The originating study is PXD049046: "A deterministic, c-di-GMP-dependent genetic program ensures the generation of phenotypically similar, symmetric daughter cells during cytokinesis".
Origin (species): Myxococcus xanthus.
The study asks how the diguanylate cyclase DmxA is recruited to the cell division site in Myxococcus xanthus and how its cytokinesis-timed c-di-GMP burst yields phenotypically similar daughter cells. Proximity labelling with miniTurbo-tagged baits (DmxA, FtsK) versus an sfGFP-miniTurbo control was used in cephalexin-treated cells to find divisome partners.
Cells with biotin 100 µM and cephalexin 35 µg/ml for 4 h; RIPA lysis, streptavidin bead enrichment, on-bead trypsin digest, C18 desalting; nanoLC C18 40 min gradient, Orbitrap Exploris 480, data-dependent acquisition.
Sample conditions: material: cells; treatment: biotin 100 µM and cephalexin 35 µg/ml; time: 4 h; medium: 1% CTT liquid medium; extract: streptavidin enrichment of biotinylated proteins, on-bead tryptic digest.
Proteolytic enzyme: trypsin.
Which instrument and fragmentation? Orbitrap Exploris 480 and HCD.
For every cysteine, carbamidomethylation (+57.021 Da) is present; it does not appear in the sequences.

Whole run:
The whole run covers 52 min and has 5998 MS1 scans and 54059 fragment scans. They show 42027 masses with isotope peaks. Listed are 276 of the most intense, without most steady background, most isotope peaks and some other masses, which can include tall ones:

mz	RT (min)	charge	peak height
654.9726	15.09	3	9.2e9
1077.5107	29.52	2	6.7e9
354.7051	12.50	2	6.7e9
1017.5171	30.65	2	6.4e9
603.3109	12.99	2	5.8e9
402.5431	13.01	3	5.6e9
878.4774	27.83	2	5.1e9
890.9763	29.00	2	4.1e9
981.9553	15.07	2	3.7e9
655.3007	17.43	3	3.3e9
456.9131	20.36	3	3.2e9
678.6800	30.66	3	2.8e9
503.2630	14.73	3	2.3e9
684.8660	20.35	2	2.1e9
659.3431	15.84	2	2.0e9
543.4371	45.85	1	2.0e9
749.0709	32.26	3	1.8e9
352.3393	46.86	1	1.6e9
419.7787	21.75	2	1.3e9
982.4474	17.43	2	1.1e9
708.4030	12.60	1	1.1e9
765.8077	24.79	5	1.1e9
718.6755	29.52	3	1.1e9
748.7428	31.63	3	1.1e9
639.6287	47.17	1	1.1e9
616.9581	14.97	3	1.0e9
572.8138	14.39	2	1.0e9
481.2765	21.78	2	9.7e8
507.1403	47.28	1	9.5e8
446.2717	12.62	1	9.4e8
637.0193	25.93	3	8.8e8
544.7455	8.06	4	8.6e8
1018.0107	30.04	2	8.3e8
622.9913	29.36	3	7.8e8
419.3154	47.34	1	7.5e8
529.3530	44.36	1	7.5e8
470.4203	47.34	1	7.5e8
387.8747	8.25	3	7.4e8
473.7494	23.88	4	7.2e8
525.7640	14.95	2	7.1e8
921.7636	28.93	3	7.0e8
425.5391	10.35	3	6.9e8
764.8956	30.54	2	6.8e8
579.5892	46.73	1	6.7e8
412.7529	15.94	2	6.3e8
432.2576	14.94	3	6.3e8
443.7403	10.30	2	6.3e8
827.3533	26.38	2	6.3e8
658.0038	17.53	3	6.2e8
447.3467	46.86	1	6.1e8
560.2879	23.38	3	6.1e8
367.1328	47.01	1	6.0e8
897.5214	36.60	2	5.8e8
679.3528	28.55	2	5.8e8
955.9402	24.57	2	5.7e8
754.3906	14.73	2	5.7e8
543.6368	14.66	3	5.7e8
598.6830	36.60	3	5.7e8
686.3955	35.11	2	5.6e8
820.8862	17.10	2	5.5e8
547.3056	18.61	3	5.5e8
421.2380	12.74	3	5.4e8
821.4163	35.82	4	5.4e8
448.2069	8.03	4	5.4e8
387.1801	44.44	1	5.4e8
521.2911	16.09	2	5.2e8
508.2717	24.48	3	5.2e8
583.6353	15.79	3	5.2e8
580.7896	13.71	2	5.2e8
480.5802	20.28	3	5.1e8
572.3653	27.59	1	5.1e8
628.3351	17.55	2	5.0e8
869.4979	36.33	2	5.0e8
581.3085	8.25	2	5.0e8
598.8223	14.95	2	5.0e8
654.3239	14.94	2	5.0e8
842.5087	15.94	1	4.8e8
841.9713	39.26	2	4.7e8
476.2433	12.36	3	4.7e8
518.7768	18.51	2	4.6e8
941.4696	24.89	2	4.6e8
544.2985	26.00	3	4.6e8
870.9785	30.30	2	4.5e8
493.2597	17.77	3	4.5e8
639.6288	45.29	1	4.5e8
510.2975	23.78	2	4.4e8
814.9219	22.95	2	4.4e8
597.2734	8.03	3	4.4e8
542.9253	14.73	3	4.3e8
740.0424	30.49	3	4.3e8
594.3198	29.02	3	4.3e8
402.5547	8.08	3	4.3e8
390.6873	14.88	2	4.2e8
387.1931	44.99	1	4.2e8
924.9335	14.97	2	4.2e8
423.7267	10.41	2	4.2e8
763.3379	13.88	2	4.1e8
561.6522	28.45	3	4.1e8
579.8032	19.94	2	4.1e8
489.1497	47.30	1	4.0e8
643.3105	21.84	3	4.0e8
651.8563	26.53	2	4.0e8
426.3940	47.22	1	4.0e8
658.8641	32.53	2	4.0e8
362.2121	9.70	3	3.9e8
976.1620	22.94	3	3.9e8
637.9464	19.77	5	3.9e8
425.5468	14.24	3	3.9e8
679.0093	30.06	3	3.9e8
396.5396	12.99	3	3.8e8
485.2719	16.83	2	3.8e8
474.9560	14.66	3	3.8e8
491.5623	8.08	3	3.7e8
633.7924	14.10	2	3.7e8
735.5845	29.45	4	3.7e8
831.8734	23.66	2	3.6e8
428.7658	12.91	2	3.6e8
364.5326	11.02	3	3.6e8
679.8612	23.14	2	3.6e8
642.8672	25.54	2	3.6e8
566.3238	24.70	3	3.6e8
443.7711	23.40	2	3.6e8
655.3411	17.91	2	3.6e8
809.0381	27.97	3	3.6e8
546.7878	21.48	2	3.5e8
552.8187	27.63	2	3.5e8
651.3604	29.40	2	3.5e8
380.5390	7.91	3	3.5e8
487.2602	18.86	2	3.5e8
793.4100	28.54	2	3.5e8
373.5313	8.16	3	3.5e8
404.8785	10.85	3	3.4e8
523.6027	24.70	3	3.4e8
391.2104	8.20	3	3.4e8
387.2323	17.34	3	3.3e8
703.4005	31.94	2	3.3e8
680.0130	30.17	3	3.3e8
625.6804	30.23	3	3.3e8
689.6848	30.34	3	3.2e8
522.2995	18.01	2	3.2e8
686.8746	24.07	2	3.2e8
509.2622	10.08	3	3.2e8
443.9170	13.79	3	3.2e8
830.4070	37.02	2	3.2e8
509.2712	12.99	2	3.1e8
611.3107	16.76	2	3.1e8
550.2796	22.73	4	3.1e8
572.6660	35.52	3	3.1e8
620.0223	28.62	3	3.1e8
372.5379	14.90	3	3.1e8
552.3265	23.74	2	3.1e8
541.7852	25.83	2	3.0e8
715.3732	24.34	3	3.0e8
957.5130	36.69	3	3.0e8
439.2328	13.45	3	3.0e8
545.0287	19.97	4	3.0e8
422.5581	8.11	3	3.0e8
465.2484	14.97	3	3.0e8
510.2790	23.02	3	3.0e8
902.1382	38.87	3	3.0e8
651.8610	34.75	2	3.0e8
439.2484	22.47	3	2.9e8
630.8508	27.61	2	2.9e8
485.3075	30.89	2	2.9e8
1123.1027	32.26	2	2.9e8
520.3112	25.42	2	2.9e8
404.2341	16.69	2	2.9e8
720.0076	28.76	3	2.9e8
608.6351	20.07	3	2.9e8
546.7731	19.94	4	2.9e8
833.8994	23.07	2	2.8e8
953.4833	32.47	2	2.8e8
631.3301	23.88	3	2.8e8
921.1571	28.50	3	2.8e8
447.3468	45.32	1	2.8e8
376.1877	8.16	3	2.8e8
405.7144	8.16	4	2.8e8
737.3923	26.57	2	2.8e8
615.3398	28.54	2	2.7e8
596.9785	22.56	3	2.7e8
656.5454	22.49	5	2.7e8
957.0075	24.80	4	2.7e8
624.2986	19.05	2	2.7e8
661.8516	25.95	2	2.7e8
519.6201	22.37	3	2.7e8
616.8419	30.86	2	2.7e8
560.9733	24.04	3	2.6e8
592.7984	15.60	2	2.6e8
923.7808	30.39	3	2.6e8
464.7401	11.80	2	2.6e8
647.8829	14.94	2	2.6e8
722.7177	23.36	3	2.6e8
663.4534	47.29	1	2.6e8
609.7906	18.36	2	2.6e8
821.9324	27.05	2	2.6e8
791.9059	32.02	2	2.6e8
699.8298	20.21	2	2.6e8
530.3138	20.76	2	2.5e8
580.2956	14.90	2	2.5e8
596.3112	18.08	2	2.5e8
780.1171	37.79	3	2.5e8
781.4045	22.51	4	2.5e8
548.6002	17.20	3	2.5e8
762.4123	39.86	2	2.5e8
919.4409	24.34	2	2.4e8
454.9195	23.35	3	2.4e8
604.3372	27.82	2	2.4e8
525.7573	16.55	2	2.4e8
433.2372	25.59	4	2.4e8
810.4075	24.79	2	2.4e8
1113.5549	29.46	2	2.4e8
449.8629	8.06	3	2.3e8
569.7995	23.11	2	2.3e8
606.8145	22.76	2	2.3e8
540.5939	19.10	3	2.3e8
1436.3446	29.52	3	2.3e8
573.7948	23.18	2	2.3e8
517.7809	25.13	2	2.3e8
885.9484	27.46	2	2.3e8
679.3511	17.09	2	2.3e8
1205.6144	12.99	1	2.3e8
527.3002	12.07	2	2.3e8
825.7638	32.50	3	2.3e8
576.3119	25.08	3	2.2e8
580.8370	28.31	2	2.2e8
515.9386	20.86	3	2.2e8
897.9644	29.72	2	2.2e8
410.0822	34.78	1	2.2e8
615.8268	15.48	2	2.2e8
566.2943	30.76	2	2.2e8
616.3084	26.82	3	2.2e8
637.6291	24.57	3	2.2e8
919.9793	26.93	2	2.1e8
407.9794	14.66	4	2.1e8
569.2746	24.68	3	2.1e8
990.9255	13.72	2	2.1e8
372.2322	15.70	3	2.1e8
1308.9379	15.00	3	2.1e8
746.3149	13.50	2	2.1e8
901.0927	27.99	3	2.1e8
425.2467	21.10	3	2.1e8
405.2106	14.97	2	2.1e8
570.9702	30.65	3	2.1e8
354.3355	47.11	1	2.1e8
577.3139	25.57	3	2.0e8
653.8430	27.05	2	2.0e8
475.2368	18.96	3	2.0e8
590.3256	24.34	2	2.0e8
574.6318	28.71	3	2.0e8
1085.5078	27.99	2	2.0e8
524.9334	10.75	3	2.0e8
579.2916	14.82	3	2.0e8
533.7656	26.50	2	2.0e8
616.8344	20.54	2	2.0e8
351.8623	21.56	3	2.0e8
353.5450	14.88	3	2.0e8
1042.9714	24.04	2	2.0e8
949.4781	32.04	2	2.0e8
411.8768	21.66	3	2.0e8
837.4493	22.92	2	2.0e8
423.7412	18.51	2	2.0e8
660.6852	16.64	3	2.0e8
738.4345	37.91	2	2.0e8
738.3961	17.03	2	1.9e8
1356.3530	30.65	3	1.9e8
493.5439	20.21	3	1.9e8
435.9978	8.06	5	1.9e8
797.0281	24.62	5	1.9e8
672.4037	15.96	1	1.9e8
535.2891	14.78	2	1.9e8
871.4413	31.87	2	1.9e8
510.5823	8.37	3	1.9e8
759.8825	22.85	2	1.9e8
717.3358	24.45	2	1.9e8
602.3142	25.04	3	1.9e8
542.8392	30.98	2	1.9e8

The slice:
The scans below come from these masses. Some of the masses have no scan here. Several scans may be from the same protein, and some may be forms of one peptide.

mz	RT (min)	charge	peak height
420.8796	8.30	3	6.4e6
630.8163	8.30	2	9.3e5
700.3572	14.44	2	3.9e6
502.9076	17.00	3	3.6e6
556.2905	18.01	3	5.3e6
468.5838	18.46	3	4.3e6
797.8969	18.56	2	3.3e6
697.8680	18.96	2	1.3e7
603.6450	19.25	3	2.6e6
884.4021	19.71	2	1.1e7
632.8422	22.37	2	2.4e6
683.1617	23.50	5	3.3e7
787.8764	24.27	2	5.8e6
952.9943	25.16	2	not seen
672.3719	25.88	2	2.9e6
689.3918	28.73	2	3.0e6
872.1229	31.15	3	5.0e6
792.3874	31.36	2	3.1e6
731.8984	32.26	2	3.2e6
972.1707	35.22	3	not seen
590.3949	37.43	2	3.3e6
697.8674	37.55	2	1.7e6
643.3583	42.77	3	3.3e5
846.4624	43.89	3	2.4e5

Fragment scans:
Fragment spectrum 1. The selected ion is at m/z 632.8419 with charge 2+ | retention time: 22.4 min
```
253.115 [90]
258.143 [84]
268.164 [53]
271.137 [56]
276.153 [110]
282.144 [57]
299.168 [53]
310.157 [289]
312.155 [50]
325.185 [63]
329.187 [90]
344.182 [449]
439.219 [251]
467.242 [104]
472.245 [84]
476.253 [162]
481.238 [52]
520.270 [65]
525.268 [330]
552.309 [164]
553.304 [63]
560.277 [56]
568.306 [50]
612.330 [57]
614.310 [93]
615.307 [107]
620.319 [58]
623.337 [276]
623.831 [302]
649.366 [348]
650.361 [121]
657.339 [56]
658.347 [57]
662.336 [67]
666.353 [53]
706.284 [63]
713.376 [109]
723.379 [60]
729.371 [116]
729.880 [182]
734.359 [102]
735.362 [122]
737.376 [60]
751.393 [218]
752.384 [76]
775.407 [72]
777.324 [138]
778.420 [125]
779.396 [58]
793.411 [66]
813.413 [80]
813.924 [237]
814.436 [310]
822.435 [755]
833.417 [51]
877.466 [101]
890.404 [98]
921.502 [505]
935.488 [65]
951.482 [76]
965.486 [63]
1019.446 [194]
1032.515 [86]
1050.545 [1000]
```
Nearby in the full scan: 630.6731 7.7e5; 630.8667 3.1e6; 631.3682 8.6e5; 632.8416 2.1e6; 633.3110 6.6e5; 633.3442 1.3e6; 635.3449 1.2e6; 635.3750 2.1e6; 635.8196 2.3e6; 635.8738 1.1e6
Assigned peaks:
mz,ion
258.14,y2-H2O+
276.15,y2+
344.18,b3+
439.22,y3+
476.25,int QALY
552.31,y4+
623.34,y5+
623.83,parent-H2O++
713.38,b7+
734.36,y6-NH3+
751.39,y6+
822.44,y7+
921.50,y8+
1050.55,y9+
Match: TLEVAQALYEK
Reliability: secure

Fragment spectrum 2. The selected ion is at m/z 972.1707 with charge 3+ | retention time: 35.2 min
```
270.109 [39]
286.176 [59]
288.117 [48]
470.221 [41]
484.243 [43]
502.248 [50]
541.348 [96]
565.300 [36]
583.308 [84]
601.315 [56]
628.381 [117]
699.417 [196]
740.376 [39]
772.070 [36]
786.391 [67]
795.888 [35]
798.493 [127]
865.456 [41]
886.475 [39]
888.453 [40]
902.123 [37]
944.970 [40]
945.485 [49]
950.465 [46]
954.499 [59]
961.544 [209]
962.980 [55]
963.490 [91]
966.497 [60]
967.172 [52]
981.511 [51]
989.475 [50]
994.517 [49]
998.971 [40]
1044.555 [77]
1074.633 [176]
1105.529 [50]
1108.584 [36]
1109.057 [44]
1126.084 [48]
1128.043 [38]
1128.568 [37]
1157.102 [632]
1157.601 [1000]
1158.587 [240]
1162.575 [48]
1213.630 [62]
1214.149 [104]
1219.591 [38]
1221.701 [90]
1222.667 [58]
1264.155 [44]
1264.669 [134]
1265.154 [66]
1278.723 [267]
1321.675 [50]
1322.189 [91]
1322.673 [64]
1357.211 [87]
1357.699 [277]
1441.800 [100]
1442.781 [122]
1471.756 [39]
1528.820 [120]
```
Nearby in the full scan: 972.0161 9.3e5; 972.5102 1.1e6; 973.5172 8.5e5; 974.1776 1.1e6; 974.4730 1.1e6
Assigned peaks:
mz,ion
270.11,int ADT-H2O
288.12,int ADT
470.22,b5-H2O+
583.31,b6-H2O+
601.32,b6+
795.89,y15++
944.97,y18++
954.50,b18-H2O++
963.49,b18++
994.52,y19++
1108.58,y21++
1157.10,y22++
1157.60,y22++ iso1
1213.63,y23++
1264.16,y24++
1321.68,y25++
1357.21,y26++
Match: TVADTLPEVVNAIRGPYEEDLAVGTGAR via the M+1 peak
Reliability: probable

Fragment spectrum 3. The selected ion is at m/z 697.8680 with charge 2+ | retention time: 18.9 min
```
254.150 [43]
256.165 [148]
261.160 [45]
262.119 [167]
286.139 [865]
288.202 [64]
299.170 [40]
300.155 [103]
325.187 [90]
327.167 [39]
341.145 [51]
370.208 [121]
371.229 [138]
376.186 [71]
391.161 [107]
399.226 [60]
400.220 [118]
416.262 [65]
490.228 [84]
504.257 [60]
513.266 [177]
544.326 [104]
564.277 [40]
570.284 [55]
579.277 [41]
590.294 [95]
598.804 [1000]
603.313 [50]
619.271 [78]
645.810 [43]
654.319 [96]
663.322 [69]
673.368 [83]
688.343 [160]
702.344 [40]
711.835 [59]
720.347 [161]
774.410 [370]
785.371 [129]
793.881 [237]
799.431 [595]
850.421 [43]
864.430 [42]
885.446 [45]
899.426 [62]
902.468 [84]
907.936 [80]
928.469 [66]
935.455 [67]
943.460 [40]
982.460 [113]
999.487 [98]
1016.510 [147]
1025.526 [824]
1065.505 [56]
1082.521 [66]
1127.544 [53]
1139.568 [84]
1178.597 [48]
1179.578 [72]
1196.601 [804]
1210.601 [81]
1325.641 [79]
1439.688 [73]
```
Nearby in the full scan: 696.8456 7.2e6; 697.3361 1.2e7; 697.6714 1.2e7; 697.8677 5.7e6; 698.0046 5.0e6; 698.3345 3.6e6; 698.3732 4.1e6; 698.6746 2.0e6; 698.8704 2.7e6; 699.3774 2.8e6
Assigned peaks:
mz,ion
256.17,b3+
299.17,int LAN
341.15,int NPE
370.21,b4+
400.22,y7++
490.23,y4+
504.26,y9-H2O++
513.27,y9++
570.28,y10++
579.28,b6-NH3+
603.31,y5+
774.41,b8-H2O+
799.43,y7+
928.47,y8+
1025.53,y9+
1139.57,y10+
1210.60,y11+
Match: ALANPEPVIEDAR
Reliability: secure

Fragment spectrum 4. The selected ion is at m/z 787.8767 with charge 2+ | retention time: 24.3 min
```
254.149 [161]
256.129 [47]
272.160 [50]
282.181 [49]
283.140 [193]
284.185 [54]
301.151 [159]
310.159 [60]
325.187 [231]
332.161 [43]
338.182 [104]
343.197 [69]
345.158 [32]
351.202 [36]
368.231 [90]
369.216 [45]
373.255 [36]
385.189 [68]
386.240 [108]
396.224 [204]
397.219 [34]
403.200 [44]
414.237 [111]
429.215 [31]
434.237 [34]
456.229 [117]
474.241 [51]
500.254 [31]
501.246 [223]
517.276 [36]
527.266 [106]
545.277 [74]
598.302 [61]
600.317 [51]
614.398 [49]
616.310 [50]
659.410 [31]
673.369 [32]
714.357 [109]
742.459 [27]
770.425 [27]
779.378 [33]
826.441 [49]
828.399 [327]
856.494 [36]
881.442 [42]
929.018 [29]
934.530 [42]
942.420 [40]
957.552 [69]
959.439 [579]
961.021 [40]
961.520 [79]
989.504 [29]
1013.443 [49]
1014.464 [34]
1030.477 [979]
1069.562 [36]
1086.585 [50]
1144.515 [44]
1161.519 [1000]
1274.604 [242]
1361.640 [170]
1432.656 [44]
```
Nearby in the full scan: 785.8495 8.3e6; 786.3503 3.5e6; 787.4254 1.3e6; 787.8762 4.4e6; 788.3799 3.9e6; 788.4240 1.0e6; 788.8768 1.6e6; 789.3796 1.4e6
Assigned peaks:
mz,ion
254.15,int ASL-H2O
272.16,int ASL
283.14,b4-H2O+
301.15,b4+
332.16,int SLM
338.18,y2+
343.20,int AASL
386.24,a5+
396.22,b5-H2O+
403.20,int ASLM
414.24,b5+
501.25,y3+
527.27,b6-H2O+
545.28,b6+
598.30,b7-H2O+
600.32,y4+
616.31,b7+
714.36,y5+
828.40,y6+
942.42,y7-NH3+
959.44,y7+
1013.44,y8-NH3+
1030.48,y8+
1161.52,y9+
1274.60,y10+
1361.64,y11+
1432.66,y12+
Match: AAASLMAMNNVYYR
Reliability: secure

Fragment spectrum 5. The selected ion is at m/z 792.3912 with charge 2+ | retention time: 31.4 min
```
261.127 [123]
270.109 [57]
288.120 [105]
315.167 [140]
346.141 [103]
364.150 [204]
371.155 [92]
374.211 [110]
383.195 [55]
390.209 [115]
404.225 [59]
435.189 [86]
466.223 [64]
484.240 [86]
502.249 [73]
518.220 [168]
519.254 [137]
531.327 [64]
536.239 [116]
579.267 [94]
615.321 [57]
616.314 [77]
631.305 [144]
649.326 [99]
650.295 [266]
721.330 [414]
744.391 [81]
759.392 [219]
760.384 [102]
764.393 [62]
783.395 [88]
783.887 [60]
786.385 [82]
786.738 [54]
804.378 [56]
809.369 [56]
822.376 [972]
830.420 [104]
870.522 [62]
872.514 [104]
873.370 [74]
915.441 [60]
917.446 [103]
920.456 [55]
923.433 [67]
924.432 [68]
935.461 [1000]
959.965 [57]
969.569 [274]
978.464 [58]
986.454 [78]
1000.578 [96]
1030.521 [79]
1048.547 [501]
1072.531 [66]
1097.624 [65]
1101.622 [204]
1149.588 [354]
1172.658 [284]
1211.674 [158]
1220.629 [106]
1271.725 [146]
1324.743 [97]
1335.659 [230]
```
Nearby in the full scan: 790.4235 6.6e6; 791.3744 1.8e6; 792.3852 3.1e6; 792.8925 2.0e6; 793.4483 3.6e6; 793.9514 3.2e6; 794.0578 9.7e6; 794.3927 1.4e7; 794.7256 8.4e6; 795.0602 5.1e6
Assigned peaks:
mz,ion
270.11,int TDA-H2O
288.12,int TDA
346.14,b3-H2O+
364.15,b3+
390.21,y4+
435.19,b4+
518.22,b5-H2O+
519.25,y5+
536.24,b5+
631.31,b6-H2O+
649.33,b6+
650.30,y6+
721.33,y7+
744.39,b7-H2O+
783.40,parent-H2O++
783.89,parent-NH3++
804.38,y8-H2O+
822.38,y8+
917.45,y9-H2O+
935.46,y9+
1048.55,y10+
1149.59,y11+
1220.63,y12+
1335.66,y13+
Match: FTDATLLTAMESAGR
Reliability: secure

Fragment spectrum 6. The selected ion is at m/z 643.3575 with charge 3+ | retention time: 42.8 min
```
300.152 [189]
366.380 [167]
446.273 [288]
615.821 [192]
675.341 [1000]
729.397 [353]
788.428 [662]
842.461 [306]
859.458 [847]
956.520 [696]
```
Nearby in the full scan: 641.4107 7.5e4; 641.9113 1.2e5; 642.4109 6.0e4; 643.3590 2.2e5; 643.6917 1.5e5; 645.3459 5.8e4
Assigned peaks:
mz,ion
446.27,y4+
675.34,y6+
729.40,b7+
788.43,y7+
859.46,y8+
956.52,b9+
Match: GKPFAEVINIAINDTLGR
Reliability: probable

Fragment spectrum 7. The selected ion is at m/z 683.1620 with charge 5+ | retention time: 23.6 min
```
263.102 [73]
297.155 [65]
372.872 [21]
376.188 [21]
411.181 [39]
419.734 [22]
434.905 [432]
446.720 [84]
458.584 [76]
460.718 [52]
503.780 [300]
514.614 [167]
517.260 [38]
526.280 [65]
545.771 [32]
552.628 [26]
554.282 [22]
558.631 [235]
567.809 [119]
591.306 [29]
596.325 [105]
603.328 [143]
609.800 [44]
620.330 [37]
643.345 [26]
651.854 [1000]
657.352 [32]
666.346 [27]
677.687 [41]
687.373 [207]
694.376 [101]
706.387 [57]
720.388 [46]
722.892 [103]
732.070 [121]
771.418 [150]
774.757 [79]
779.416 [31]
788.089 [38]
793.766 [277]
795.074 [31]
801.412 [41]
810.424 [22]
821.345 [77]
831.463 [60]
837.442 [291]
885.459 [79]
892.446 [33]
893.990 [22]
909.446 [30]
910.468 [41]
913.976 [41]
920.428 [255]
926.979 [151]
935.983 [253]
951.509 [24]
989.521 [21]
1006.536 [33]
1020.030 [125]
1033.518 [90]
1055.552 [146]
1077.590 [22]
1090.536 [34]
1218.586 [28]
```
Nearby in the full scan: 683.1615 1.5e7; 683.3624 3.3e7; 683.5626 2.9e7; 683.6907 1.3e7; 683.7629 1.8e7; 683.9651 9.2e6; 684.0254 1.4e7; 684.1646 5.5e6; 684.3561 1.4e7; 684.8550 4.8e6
Assigned peaks: no assignments
Match: not identified

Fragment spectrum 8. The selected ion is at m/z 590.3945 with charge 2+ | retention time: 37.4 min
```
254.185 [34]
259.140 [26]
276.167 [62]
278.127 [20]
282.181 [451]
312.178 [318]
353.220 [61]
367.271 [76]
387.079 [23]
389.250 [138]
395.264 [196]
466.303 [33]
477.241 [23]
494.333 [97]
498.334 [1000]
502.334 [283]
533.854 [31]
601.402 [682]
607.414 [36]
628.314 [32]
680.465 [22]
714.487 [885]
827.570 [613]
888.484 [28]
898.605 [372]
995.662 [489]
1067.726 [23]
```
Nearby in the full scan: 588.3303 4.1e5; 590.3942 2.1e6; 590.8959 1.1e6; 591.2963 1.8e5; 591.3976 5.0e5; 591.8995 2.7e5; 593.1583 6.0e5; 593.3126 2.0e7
Assigned peaks:
mz,ion
254.19,a3+
259.14,y2-NH3+
276.17,y2+
282.18,b3+
353.22,b4+
389.25,y3+
395.26,int PAII
466.30,b5+
494.33,int PAIIV
498.33,y9++
502.33,y4+
533.85,y10++
601.40,y5+
607.41,int PAIIVL
714.49,y6+
827.57,y7+
898.61,y8+
995.66,y9+
Match: LAPAIIVLITR
Reliability: uncertain
Not ruled out: IAPAIIVLITR - uncertain

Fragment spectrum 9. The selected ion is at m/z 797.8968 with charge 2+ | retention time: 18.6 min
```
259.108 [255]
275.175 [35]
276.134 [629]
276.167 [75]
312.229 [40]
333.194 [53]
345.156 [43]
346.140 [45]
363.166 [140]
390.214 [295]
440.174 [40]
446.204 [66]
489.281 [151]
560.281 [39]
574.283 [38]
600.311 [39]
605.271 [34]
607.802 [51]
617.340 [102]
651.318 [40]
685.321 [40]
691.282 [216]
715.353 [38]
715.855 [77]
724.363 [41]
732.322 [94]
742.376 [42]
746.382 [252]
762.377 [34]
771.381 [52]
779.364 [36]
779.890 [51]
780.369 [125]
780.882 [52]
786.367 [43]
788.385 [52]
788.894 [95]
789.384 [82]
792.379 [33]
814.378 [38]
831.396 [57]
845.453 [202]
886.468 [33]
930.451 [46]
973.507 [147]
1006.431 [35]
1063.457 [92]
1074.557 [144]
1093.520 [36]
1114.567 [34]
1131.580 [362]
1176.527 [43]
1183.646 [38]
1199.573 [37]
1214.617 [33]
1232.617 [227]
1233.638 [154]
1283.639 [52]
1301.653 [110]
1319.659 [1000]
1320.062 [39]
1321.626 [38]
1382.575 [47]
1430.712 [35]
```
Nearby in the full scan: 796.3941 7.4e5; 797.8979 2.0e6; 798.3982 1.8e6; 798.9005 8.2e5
Assigned peaks:
mz,ion
259.11,b2-NH3+
276.13,b2+
333.19,y2+
345.16,b3-H2O+
346.14,b3-NH3+
363.17,b3+
390.21,y3+
446.20,b4-H2O+
489.28,y4+
600.31,y5-NH3+
617.34,y5+
715.35,y13-H2O++
715.86,y13-NH3++
724.36,y13++
746.38,y6+
788.89,parent-H2O++
789.38,parent-NH3++
831.40,b8-H2O+
845.45,y7+
973.51,y8+
1074.56,y9+
1131.58,y10+
1214.62,y11-H2O+
1232.62,y11+
1301.65,y12-H2O+
1319.66,y12+
Match: FQSTGTQVEQVGWK
Reliability: secure

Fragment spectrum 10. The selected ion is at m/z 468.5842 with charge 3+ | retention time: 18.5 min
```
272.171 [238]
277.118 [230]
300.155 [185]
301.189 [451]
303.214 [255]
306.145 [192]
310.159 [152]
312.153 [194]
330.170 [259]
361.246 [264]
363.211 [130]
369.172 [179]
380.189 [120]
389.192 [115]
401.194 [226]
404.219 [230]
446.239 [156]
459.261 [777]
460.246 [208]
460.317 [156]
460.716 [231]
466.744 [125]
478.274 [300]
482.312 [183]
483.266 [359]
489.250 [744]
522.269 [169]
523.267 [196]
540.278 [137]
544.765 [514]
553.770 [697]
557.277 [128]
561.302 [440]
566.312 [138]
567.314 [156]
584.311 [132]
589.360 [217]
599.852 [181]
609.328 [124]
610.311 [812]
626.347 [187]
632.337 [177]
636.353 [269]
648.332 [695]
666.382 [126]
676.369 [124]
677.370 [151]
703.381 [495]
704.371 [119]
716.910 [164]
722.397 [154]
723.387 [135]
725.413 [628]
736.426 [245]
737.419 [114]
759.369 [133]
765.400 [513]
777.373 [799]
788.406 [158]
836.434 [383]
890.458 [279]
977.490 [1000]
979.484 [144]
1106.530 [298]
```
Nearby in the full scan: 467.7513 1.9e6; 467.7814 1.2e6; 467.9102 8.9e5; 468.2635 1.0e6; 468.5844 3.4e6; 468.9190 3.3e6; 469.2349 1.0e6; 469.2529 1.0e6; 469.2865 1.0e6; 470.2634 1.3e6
Assigned peaks:
mz,ion
303.21,y2+
380.19,y6-H2O++
389.19,y6++
489.25,y8++
544.77,y9-H2O++
553.77,y9++
561.30,y4+
610.31,y10++
648.33,y5+
759.37,y6-H2O+
777.37,y6+
890.46,y7+
977.49,y8+
1106.53,y9+
Match: AIIESLESEEKR
Reliability: secure

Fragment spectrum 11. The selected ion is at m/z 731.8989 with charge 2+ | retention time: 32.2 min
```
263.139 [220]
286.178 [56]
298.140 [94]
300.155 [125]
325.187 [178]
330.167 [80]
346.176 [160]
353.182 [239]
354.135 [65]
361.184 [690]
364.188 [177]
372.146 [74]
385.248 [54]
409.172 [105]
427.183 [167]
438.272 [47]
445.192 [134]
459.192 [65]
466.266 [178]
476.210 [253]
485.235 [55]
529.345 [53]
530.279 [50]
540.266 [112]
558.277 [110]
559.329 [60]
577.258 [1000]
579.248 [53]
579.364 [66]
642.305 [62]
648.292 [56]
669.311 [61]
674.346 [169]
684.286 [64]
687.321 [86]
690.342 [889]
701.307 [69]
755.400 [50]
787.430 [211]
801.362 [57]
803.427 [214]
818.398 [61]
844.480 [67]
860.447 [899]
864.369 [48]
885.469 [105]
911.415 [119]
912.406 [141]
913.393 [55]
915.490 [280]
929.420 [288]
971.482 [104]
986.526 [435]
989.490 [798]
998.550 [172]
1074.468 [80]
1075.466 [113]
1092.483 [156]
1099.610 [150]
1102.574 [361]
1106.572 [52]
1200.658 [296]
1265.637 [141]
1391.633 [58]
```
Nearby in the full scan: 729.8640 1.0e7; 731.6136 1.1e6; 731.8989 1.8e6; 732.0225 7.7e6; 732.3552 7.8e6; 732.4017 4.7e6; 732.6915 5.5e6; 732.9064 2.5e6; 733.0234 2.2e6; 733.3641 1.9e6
Assigned peaks:
mz,ion
263.14,b2+
346.18,b3-H2O+
364.19,b3+
674.35,y6+
787.43,y7+
915.49,y8+
986.53,y9+
1099.61,y10+
1200.66,y11+
Match: YVTLAQLDEALAR
Reliability: secure
Likely co-fragmented peptide: EVSEIENQYLEGLITDGER [z=3] - y3+ 361.18, b4+ 445.19, y4+ 476.21, b5+ 558.28, y5+ 577.26, b6+ 687.32, y6+ 690.34, b7+ 801.36, y7+ 803.43, y8+ 860.45, b8+ 929.42, y9+ 989.49, b9+ 1092.48, y10+ 1102.57, y11+ 1265.64, b12+ 1391.63

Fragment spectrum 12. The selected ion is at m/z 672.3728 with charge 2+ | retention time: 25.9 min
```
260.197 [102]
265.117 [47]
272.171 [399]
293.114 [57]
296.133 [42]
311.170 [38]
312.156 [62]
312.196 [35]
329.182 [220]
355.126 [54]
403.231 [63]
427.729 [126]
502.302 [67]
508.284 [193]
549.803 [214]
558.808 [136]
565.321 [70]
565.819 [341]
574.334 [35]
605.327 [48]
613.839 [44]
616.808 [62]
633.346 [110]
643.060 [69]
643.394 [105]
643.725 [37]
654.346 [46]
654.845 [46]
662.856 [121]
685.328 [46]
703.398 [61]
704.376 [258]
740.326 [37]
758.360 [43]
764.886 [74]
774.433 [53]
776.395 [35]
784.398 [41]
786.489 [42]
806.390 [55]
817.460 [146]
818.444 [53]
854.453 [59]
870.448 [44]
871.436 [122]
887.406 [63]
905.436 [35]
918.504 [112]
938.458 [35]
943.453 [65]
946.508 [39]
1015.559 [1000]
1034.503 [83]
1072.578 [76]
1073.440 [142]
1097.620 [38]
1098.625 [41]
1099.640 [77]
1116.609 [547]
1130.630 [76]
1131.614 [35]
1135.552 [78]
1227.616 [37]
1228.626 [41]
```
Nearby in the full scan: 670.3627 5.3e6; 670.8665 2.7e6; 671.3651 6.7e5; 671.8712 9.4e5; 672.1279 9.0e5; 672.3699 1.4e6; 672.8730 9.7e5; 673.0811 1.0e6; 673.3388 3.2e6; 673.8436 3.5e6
Assigned peaks:
mz,ion
311.17,b3-H2O+
312.16,b3-NH3+
329.18,b3+
403.23,y3+
502.30,y4+
508.28,y9++
549.80,y10-H2O++
558.81,y10++
704.38,y6+
817.46,y7+
918.50,y8+
1015.56,y9+
1116.61,y10+
Match: VQTPTLAMVVER
Reliability: secure

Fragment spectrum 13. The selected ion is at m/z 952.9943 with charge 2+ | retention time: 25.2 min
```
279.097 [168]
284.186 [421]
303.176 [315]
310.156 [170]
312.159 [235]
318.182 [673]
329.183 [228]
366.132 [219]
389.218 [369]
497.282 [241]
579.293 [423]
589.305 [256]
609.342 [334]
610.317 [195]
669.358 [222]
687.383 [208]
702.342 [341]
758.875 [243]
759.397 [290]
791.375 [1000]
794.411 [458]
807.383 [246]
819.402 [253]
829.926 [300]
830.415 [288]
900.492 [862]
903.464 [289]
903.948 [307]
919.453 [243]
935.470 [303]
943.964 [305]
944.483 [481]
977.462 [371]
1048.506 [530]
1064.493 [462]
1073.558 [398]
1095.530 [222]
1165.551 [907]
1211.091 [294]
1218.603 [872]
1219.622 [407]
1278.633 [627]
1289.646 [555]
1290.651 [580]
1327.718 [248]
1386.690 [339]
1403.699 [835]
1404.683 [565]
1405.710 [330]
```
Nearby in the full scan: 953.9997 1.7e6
Assigned peaks:
mz,ion
303.18,y2+
318.18,b3+
389.22,b4+
579.29,y4+
687.38,b7+
702.34,y12++
791.38,y6+
794.41,y14++
829.93,y15++
903.46,y16++
919.45,y7+
944.48,parent-NH3++
1048.51,y8+
1218.60,y10+
1289.65,y11+
1290.65,y11+ iso1
1386.69,y12-NH3+
1403.70,y12+
Match: VFAALNAGLEKPDFEQR
Reliability: secure

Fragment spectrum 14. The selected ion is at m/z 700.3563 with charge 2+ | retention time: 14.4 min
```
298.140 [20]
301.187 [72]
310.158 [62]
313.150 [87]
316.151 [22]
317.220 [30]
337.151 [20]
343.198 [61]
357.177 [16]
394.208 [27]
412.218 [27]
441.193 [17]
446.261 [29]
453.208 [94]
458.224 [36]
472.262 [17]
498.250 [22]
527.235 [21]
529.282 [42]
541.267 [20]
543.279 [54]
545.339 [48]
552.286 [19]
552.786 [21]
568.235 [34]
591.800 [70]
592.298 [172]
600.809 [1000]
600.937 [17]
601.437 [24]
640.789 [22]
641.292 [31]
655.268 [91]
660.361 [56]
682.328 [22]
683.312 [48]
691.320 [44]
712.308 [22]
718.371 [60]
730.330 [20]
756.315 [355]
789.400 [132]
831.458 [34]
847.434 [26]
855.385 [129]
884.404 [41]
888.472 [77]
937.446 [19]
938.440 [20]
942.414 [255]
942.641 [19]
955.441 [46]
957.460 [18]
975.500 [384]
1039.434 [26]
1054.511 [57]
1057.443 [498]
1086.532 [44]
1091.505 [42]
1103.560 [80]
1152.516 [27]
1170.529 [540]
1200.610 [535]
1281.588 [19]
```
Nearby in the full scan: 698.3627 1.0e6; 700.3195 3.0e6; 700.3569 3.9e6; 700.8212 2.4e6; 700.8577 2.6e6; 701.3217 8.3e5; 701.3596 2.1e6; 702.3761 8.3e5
Assigned peaks:
mz,ion
298.14,int SVE-H2O
313.15,int PQS
316.15,int SVE
317.22,y3+
412.22,int PQSV
446.26,y4+
543.28,y10-H2O++
552.29,y10++
552.79,y10++ iso1
591.80,y11-H2O++
592.30,y11-NH3++
600.81,y11++
660.36,y6+
789.40,y7+
855.39,b8+
888.47,y8+
975.50,y9+
1086.53,y10-NH3+
1103.56,y10+
1200.61,y11+
Match: AQPQSVEDVEAVK
Reliability: secure
Likely co-fragmented peptide: TQIDSVTSDYDR [z=2] - b3+ 343.20, y3+ 453.21, b4+ 458.22, y4+ 568.24, y5+ 655.27, y6+ 756.32, y8+ 942.41, y9+ 1057.44, y10+ 1170.53

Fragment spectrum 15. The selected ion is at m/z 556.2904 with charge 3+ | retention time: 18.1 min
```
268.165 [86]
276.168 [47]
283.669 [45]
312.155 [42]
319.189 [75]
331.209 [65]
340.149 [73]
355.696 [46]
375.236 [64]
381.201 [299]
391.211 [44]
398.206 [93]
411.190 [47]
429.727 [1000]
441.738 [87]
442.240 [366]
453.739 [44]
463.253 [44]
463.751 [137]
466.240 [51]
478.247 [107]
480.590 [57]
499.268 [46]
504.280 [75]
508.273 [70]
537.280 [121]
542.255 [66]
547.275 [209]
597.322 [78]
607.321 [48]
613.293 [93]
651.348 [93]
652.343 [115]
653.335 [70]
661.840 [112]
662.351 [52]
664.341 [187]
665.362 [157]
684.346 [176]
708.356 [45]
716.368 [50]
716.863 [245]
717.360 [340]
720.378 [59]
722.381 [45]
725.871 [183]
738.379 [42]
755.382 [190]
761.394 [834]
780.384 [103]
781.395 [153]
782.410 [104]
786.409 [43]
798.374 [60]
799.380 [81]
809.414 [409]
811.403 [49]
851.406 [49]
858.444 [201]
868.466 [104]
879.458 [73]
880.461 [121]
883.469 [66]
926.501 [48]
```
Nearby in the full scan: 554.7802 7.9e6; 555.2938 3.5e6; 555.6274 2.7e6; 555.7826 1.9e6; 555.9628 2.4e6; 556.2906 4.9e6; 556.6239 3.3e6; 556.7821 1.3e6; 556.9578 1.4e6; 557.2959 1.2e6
Assigned peaks:
mz,ion
268.17,int PVA
331.21,y3+
381.20,y7++
398.21,int PDGK
429.73,y8++
442.24,y4-H2O+
453.74,b10++
508.27,y15+++
542.26,b6+
607.32,y5+
664.34,y6+
738.38,b8+
761.39,y7+
809.41,b9+
858.44,y8+
Match: SGPDGKPVAPPGFEGVR
Reliability: probable
Likely co-fragmented peptide: TLQEGQKVEFEVTR [z=3] - y2+ 276.17, y3+ 375.24, y4+ 504.28, y5+ 651.35, y6+ 780.38, y7+ 879.46

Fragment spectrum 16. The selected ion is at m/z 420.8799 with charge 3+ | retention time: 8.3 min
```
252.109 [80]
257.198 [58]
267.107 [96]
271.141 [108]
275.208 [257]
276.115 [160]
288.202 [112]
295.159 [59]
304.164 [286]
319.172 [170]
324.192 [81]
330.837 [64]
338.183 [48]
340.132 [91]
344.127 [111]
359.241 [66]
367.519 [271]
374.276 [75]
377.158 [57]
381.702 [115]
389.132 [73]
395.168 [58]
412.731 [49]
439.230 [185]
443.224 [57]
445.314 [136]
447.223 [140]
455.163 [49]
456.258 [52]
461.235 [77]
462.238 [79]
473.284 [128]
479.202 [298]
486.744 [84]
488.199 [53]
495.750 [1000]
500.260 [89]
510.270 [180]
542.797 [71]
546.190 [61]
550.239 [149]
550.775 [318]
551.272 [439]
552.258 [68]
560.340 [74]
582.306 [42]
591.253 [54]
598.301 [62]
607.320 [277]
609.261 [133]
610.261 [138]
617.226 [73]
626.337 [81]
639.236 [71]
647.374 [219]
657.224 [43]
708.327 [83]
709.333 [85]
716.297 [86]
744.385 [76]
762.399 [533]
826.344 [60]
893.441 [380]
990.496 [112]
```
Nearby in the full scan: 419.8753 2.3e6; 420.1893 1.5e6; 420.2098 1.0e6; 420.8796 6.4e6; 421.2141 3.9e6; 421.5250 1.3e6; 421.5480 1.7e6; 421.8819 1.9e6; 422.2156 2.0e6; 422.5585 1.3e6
Assigned peaks:
mz,ion
257.20,y2-H2O+
271.14,b3+
275.21,y2+
324.19,y6++
330.84,y9+++
344.13,int PMD
374.28,y3+
381.70,y7++
389.13,int DSDA
445.31,y4+
447.22,y8++
486.74,y9-H2O++
495.75,y9++
546.19,int PMDSD
550.78,y10-H2O++
551.27,y10-NH3++
560.34,y5+
617.23,int PMDSDA
647.37,y6+
744.39,y7-H2O+
762.40,y7+
893.44,y8+
990.50,y9+
Match: AAQPMDSDAVKK
Reliability: secure
Likely co-fragmented peptide: EHQVDVACSGR [z=3] - b2+ 267.11, y3+ 319.17, b3+ 395.17, y4+ 479.20, y5+ 550.24, b5+ 609.26, b6+ 708.33

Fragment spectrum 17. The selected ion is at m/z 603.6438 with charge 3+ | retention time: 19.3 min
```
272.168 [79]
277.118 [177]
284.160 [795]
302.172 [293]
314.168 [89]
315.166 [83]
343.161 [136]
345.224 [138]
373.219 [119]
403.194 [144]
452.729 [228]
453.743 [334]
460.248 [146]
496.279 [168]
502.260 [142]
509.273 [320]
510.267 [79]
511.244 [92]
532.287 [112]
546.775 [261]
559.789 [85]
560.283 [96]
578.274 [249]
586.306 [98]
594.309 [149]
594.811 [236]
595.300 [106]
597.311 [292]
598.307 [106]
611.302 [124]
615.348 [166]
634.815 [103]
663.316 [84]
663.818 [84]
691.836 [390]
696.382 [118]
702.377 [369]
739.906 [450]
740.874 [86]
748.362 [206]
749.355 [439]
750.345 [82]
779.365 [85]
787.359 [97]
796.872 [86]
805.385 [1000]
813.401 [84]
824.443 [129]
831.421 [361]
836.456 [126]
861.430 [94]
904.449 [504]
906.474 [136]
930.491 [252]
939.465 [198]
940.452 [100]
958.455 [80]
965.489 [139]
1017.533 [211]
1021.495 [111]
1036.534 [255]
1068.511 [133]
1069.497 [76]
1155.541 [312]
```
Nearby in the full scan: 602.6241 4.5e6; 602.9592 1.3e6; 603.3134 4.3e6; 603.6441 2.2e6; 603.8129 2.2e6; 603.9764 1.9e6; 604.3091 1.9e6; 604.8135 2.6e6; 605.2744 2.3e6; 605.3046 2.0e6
Assigned peaks:
mz,ion
315.17,int GGLS
343.16,int DQV
345.22,y3+
460.25,y4+
578.27,y10++
597.31,y5+
634.82,y11++
663.32,y12++
663.82,y12++ iso1
691.84,y13++
696.38,y6+
749.36,y14++
824.44,y7+
939.47,y8+
1068.51,y9+
1155.54,y10+
Match: VVLDGGLSEDQVHDAVR
Reliability: secure
Likely co-fragmented peptide: STLVGHDTFTK [z=2] - b3+ 302.17, y4+ 496.28, y5+ 611.30, y6+ 748.36, y7+ 805.39, y8+ 904.45, y9+ 1017.53

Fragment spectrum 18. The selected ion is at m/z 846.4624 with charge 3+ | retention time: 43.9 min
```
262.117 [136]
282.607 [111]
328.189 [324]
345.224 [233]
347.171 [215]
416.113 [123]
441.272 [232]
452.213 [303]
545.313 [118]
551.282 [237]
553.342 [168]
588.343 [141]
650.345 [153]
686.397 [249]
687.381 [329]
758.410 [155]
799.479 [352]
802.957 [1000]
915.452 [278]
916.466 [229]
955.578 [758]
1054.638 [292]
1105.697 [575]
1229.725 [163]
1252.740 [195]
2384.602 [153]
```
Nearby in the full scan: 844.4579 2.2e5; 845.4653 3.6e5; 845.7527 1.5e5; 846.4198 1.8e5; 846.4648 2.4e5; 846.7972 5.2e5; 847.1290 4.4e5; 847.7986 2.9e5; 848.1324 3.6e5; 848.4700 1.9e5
Assigned peaks:
mz,ion
262.12,b2+
345.22,y3+
441.27,y8-NH3++
452.21,int PPEQ
551.28,int PPEQV
686.40,y6+
799.48,y7+
802.96,y15++
915.45,b9-H2O+
955.58,y9+
1054.64,y10+
Match: NFTGLAESLPPEQVVGVLNQVLGR
Reliability: probable

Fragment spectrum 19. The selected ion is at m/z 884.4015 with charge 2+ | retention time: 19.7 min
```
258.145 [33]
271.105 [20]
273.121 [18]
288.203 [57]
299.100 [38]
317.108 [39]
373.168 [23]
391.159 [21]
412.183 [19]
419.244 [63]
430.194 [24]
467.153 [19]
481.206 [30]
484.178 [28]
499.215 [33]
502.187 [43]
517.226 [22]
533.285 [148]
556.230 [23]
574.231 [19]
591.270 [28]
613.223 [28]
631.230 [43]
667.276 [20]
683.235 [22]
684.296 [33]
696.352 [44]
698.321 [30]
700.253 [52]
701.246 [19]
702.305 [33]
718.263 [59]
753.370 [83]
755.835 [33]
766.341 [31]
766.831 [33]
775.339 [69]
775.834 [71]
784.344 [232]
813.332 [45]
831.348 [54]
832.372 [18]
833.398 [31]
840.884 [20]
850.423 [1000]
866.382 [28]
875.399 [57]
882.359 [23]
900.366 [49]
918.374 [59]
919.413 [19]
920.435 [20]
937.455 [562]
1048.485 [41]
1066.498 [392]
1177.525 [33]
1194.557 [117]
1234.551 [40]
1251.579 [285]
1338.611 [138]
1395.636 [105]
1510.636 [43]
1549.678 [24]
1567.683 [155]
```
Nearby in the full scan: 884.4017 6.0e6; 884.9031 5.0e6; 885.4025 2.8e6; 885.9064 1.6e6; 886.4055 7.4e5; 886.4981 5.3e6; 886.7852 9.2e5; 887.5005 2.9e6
Assigned peaks: no assignments
Match: none found

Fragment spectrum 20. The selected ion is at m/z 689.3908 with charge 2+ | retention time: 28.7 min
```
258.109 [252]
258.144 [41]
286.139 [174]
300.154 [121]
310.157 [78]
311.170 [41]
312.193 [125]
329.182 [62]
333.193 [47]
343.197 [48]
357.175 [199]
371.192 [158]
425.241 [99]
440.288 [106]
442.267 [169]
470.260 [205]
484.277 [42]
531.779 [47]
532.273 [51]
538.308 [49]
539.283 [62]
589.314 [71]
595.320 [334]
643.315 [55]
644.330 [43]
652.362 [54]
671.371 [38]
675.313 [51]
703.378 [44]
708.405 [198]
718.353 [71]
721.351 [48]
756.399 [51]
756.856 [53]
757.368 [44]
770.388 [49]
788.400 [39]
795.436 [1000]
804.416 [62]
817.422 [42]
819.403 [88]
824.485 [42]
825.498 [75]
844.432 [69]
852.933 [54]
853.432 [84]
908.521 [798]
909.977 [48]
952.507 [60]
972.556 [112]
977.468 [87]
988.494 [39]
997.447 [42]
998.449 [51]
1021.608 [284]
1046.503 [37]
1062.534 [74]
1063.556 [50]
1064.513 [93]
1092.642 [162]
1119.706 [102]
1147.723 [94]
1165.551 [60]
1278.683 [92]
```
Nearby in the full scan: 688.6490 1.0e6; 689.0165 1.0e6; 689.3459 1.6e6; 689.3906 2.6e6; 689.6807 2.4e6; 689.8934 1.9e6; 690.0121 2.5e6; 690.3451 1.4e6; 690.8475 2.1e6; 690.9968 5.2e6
Assigned peaks:
mz,ion
258.11,int GEA
258.14,a3+
286.14,b3+
329.18,a4+
357.18,b4+
371.19,int GEAL
442.27,a5+
470.26,b5+
538.31,y4+
595.32,y5+
652.36,b7-H2O+
708.41,y6+
795.44,y7+
908.52,y8+
1021.61,y9+
1092.64,y10+
1278.68,y12+
Match: VGEALISLGYVTR
Reliability: secure

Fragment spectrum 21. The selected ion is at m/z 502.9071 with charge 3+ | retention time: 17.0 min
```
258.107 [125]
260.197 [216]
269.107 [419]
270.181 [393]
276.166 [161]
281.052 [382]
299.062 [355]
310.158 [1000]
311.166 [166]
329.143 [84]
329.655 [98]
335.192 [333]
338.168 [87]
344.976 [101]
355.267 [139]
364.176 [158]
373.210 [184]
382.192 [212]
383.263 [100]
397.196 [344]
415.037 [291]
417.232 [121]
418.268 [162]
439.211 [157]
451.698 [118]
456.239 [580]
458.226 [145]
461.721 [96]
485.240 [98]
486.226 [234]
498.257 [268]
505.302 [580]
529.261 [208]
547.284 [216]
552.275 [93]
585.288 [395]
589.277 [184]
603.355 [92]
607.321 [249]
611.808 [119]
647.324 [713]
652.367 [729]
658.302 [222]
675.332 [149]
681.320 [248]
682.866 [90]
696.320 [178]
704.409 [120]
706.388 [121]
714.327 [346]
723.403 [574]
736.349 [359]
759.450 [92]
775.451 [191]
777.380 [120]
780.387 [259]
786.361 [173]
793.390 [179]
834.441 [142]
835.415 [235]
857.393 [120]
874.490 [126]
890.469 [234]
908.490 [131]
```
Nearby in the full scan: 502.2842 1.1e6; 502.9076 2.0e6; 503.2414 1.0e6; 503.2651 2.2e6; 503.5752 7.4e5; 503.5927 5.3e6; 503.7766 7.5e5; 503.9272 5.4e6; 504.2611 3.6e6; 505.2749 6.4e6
Assigned peaks:
mz,ion
269.11,b2+
335.19,y3+
364.18,b3-H2O+
382.19,b3+
397.20,b5++
439.21,b4+
461.72,b6++
498.26,y4+
585.29,y5+
696.32,y6-H2O+
714.33,y6+
793.39,b5+
Match: HMIGK[+226.0776]ESYSTK
Reliability: probable

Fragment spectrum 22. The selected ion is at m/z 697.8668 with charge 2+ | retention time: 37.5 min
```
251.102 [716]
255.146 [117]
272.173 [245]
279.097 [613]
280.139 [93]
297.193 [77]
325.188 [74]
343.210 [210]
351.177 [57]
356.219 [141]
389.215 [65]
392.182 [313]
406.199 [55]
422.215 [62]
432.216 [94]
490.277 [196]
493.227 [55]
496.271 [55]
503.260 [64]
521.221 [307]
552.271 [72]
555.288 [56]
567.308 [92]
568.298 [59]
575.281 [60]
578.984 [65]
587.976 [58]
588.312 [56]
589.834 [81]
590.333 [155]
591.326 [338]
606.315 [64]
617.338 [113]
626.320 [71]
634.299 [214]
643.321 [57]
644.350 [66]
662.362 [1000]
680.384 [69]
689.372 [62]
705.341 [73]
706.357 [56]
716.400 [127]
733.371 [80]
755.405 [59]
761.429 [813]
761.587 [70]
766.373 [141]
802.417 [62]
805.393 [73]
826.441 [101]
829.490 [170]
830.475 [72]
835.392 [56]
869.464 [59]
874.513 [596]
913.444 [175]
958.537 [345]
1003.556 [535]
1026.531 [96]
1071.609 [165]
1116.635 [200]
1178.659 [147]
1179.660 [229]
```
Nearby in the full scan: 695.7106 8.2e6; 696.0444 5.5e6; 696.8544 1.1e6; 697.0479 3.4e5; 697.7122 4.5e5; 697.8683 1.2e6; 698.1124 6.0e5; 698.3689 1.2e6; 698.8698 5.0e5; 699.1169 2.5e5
Assigned peaks:
mz,ion
251.10,a2+
255.15,y2-NH3+
272.17,y2+
279.10,b2+
343.21,y3+
356.22,int LEL
392.18,b3+
406.20,int YLE
490.28,y4+
493.23,a4+
521.22,b4+
591.33,y5+
606.32,a5+
634.30,b5+
644.35,y6-H2O+
662.36,y6+
733.37,b6+
761.43,y7+
874.51,y8+
1003.56,y9+
1116.64,y10+
Match: DYLELVATFAPR
Reliability: secure
Likely co-fragmented peptide: TGGLGDVAGALPAALASLGHDVK [z=3] - y5+ 555.29, y7+ 755.41, y8+ 826.44, y12+ 1178.66

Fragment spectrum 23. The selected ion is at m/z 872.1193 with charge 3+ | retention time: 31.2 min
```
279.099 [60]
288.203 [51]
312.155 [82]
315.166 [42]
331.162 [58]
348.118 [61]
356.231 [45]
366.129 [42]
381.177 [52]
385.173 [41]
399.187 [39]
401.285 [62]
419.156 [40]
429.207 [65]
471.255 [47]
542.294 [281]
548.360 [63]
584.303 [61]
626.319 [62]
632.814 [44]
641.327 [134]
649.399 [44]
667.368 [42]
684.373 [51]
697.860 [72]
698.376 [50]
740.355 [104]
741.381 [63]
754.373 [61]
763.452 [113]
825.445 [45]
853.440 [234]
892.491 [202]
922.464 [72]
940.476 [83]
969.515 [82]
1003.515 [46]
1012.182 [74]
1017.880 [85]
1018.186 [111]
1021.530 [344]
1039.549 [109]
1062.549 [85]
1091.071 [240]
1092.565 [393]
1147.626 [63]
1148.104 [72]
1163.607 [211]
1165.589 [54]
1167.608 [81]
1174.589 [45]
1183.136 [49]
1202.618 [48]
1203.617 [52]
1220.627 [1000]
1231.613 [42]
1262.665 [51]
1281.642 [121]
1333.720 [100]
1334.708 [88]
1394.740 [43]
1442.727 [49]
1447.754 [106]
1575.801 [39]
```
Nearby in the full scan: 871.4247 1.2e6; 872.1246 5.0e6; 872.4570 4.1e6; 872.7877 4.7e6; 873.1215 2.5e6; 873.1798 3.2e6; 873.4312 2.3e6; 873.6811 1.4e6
Assigned peaks:
mz,ion
288.20,y2+
312.16,int PDV
315.17,b3+
356.23,int KGGL
399.19,int PDVS
401.29,y3+
429.21,b5+
542.29,b6+
548.36,y4+
584.30,b12++
626.32,int PDVSVQ
632.81,b13-NH3++
641.33,b13++
649.40,y5+
667.37,y12++
697.86,b14++
754.37,b8+
763.45,y6+
825.45,a9+
853.44,b9+
892.49,y7+
922.46,b10-H2O+
940.48,b10+
1003.52,y8-H2O+
1021.53,y8+
1039.55,b11+
1092.57,y9+
1163.61,y10+
1167.61,b12+
1202.62,y11-H2O+
1203.62,y11-NH3+
1220.63,y11+
1281.64,b13+
1333.72,y12+
1394.74,b14+
1447.75,y13+
1575.80,y14+
Match: ADKGGLPDVSVQNIGAAEENTFLLR
Reliability: secure

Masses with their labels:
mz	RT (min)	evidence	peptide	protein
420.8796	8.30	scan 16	AAQPMDSDAVKK	secF
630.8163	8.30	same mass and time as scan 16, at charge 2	AAQPMDSDAVKK	secF
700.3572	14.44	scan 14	AQPQSVEDVEAVK	topB
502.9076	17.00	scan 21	HMIGK[+226.0776]ESYSTK	ahpD
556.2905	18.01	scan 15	SGPDGKPVAPPGFEGVR	topB
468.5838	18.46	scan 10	AIIESLESEEKR	topB
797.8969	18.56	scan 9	FQSTGTQVEQVGWK	topB
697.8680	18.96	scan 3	ALANPEPVIEDAR	ahpD
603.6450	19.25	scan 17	VVLDGGLSEDQVHDAVR	ahpD
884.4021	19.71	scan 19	unknown	-
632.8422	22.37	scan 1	TLEVAQALYEK	topB
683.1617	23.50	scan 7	unknown	-
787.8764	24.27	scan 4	AAASLMAMNNVYYR	ahpD
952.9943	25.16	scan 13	VFAALNAGLEKPDFEQR	secF
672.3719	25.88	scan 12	VQTPTLAMVVER	topB
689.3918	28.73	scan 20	VGEALISLGYVTR	Response regulator/adenylate cyclase (Q1CVS0)
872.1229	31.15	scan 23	ADKGGLPDVSVQNIGAAEENTFLLR	secF
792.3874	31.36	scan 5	FTDATLLTAMESAGR	topB
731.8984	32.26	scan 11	YVTLAQLDEALAR	Response regulator/adenylate cyclase (Q1CVS0)
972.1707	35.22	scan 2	TVADTLPEVVNAIRGPYEEDLAVGTGAR via the M+1 peak	topB
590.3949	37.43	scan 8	LAPAIIVLITR (I or L uncertain)	nudC
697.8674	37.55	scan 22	DYLELVATFAPR	topB
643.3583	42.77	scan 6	GKPFAEVINIAINDTLGR	secF
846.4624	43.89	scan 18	NFTGLAESLPPEQVVGVLNQVLGR	Response regulator/adenylate cyclase (Q1CVS0)

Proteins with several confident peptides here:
- Scans 1, 2, 5, 9, 10, 12, 14, 15 and 22: 9 peptides of ATP-dependent DNA helicase RecQ (topB, Q1DEW9). These scans cover residues 189-200, 211-222, 239-255, 279-290, 317-327, 344-371, 447-460, 501-513 and 522-536 of its 1560 residues.
- Scans 3, 4, 17 and 21: 4 peptides of Alkyl hydroperoxide reductase AhpD (ahpD, Q1DC08). These scans cover residues 63-89, 92-102 and 144-160 of its 174 residues.
- Scans 6, 13, 16 and 23: 4 peptides of Protein-export membrane protein SecF (secF, Q1D3B7). These scans cover residues 68-92, 133-144, 181-197 and 298-315 of its 392 residues.
- Scans 11, 18 and 20: 3 peptides of Response regulator/adenylate cyclase (MXAN_7396, Q1CVS0). These scans cover residues 48-60, 93-105 and 319-342 of its 497 residues.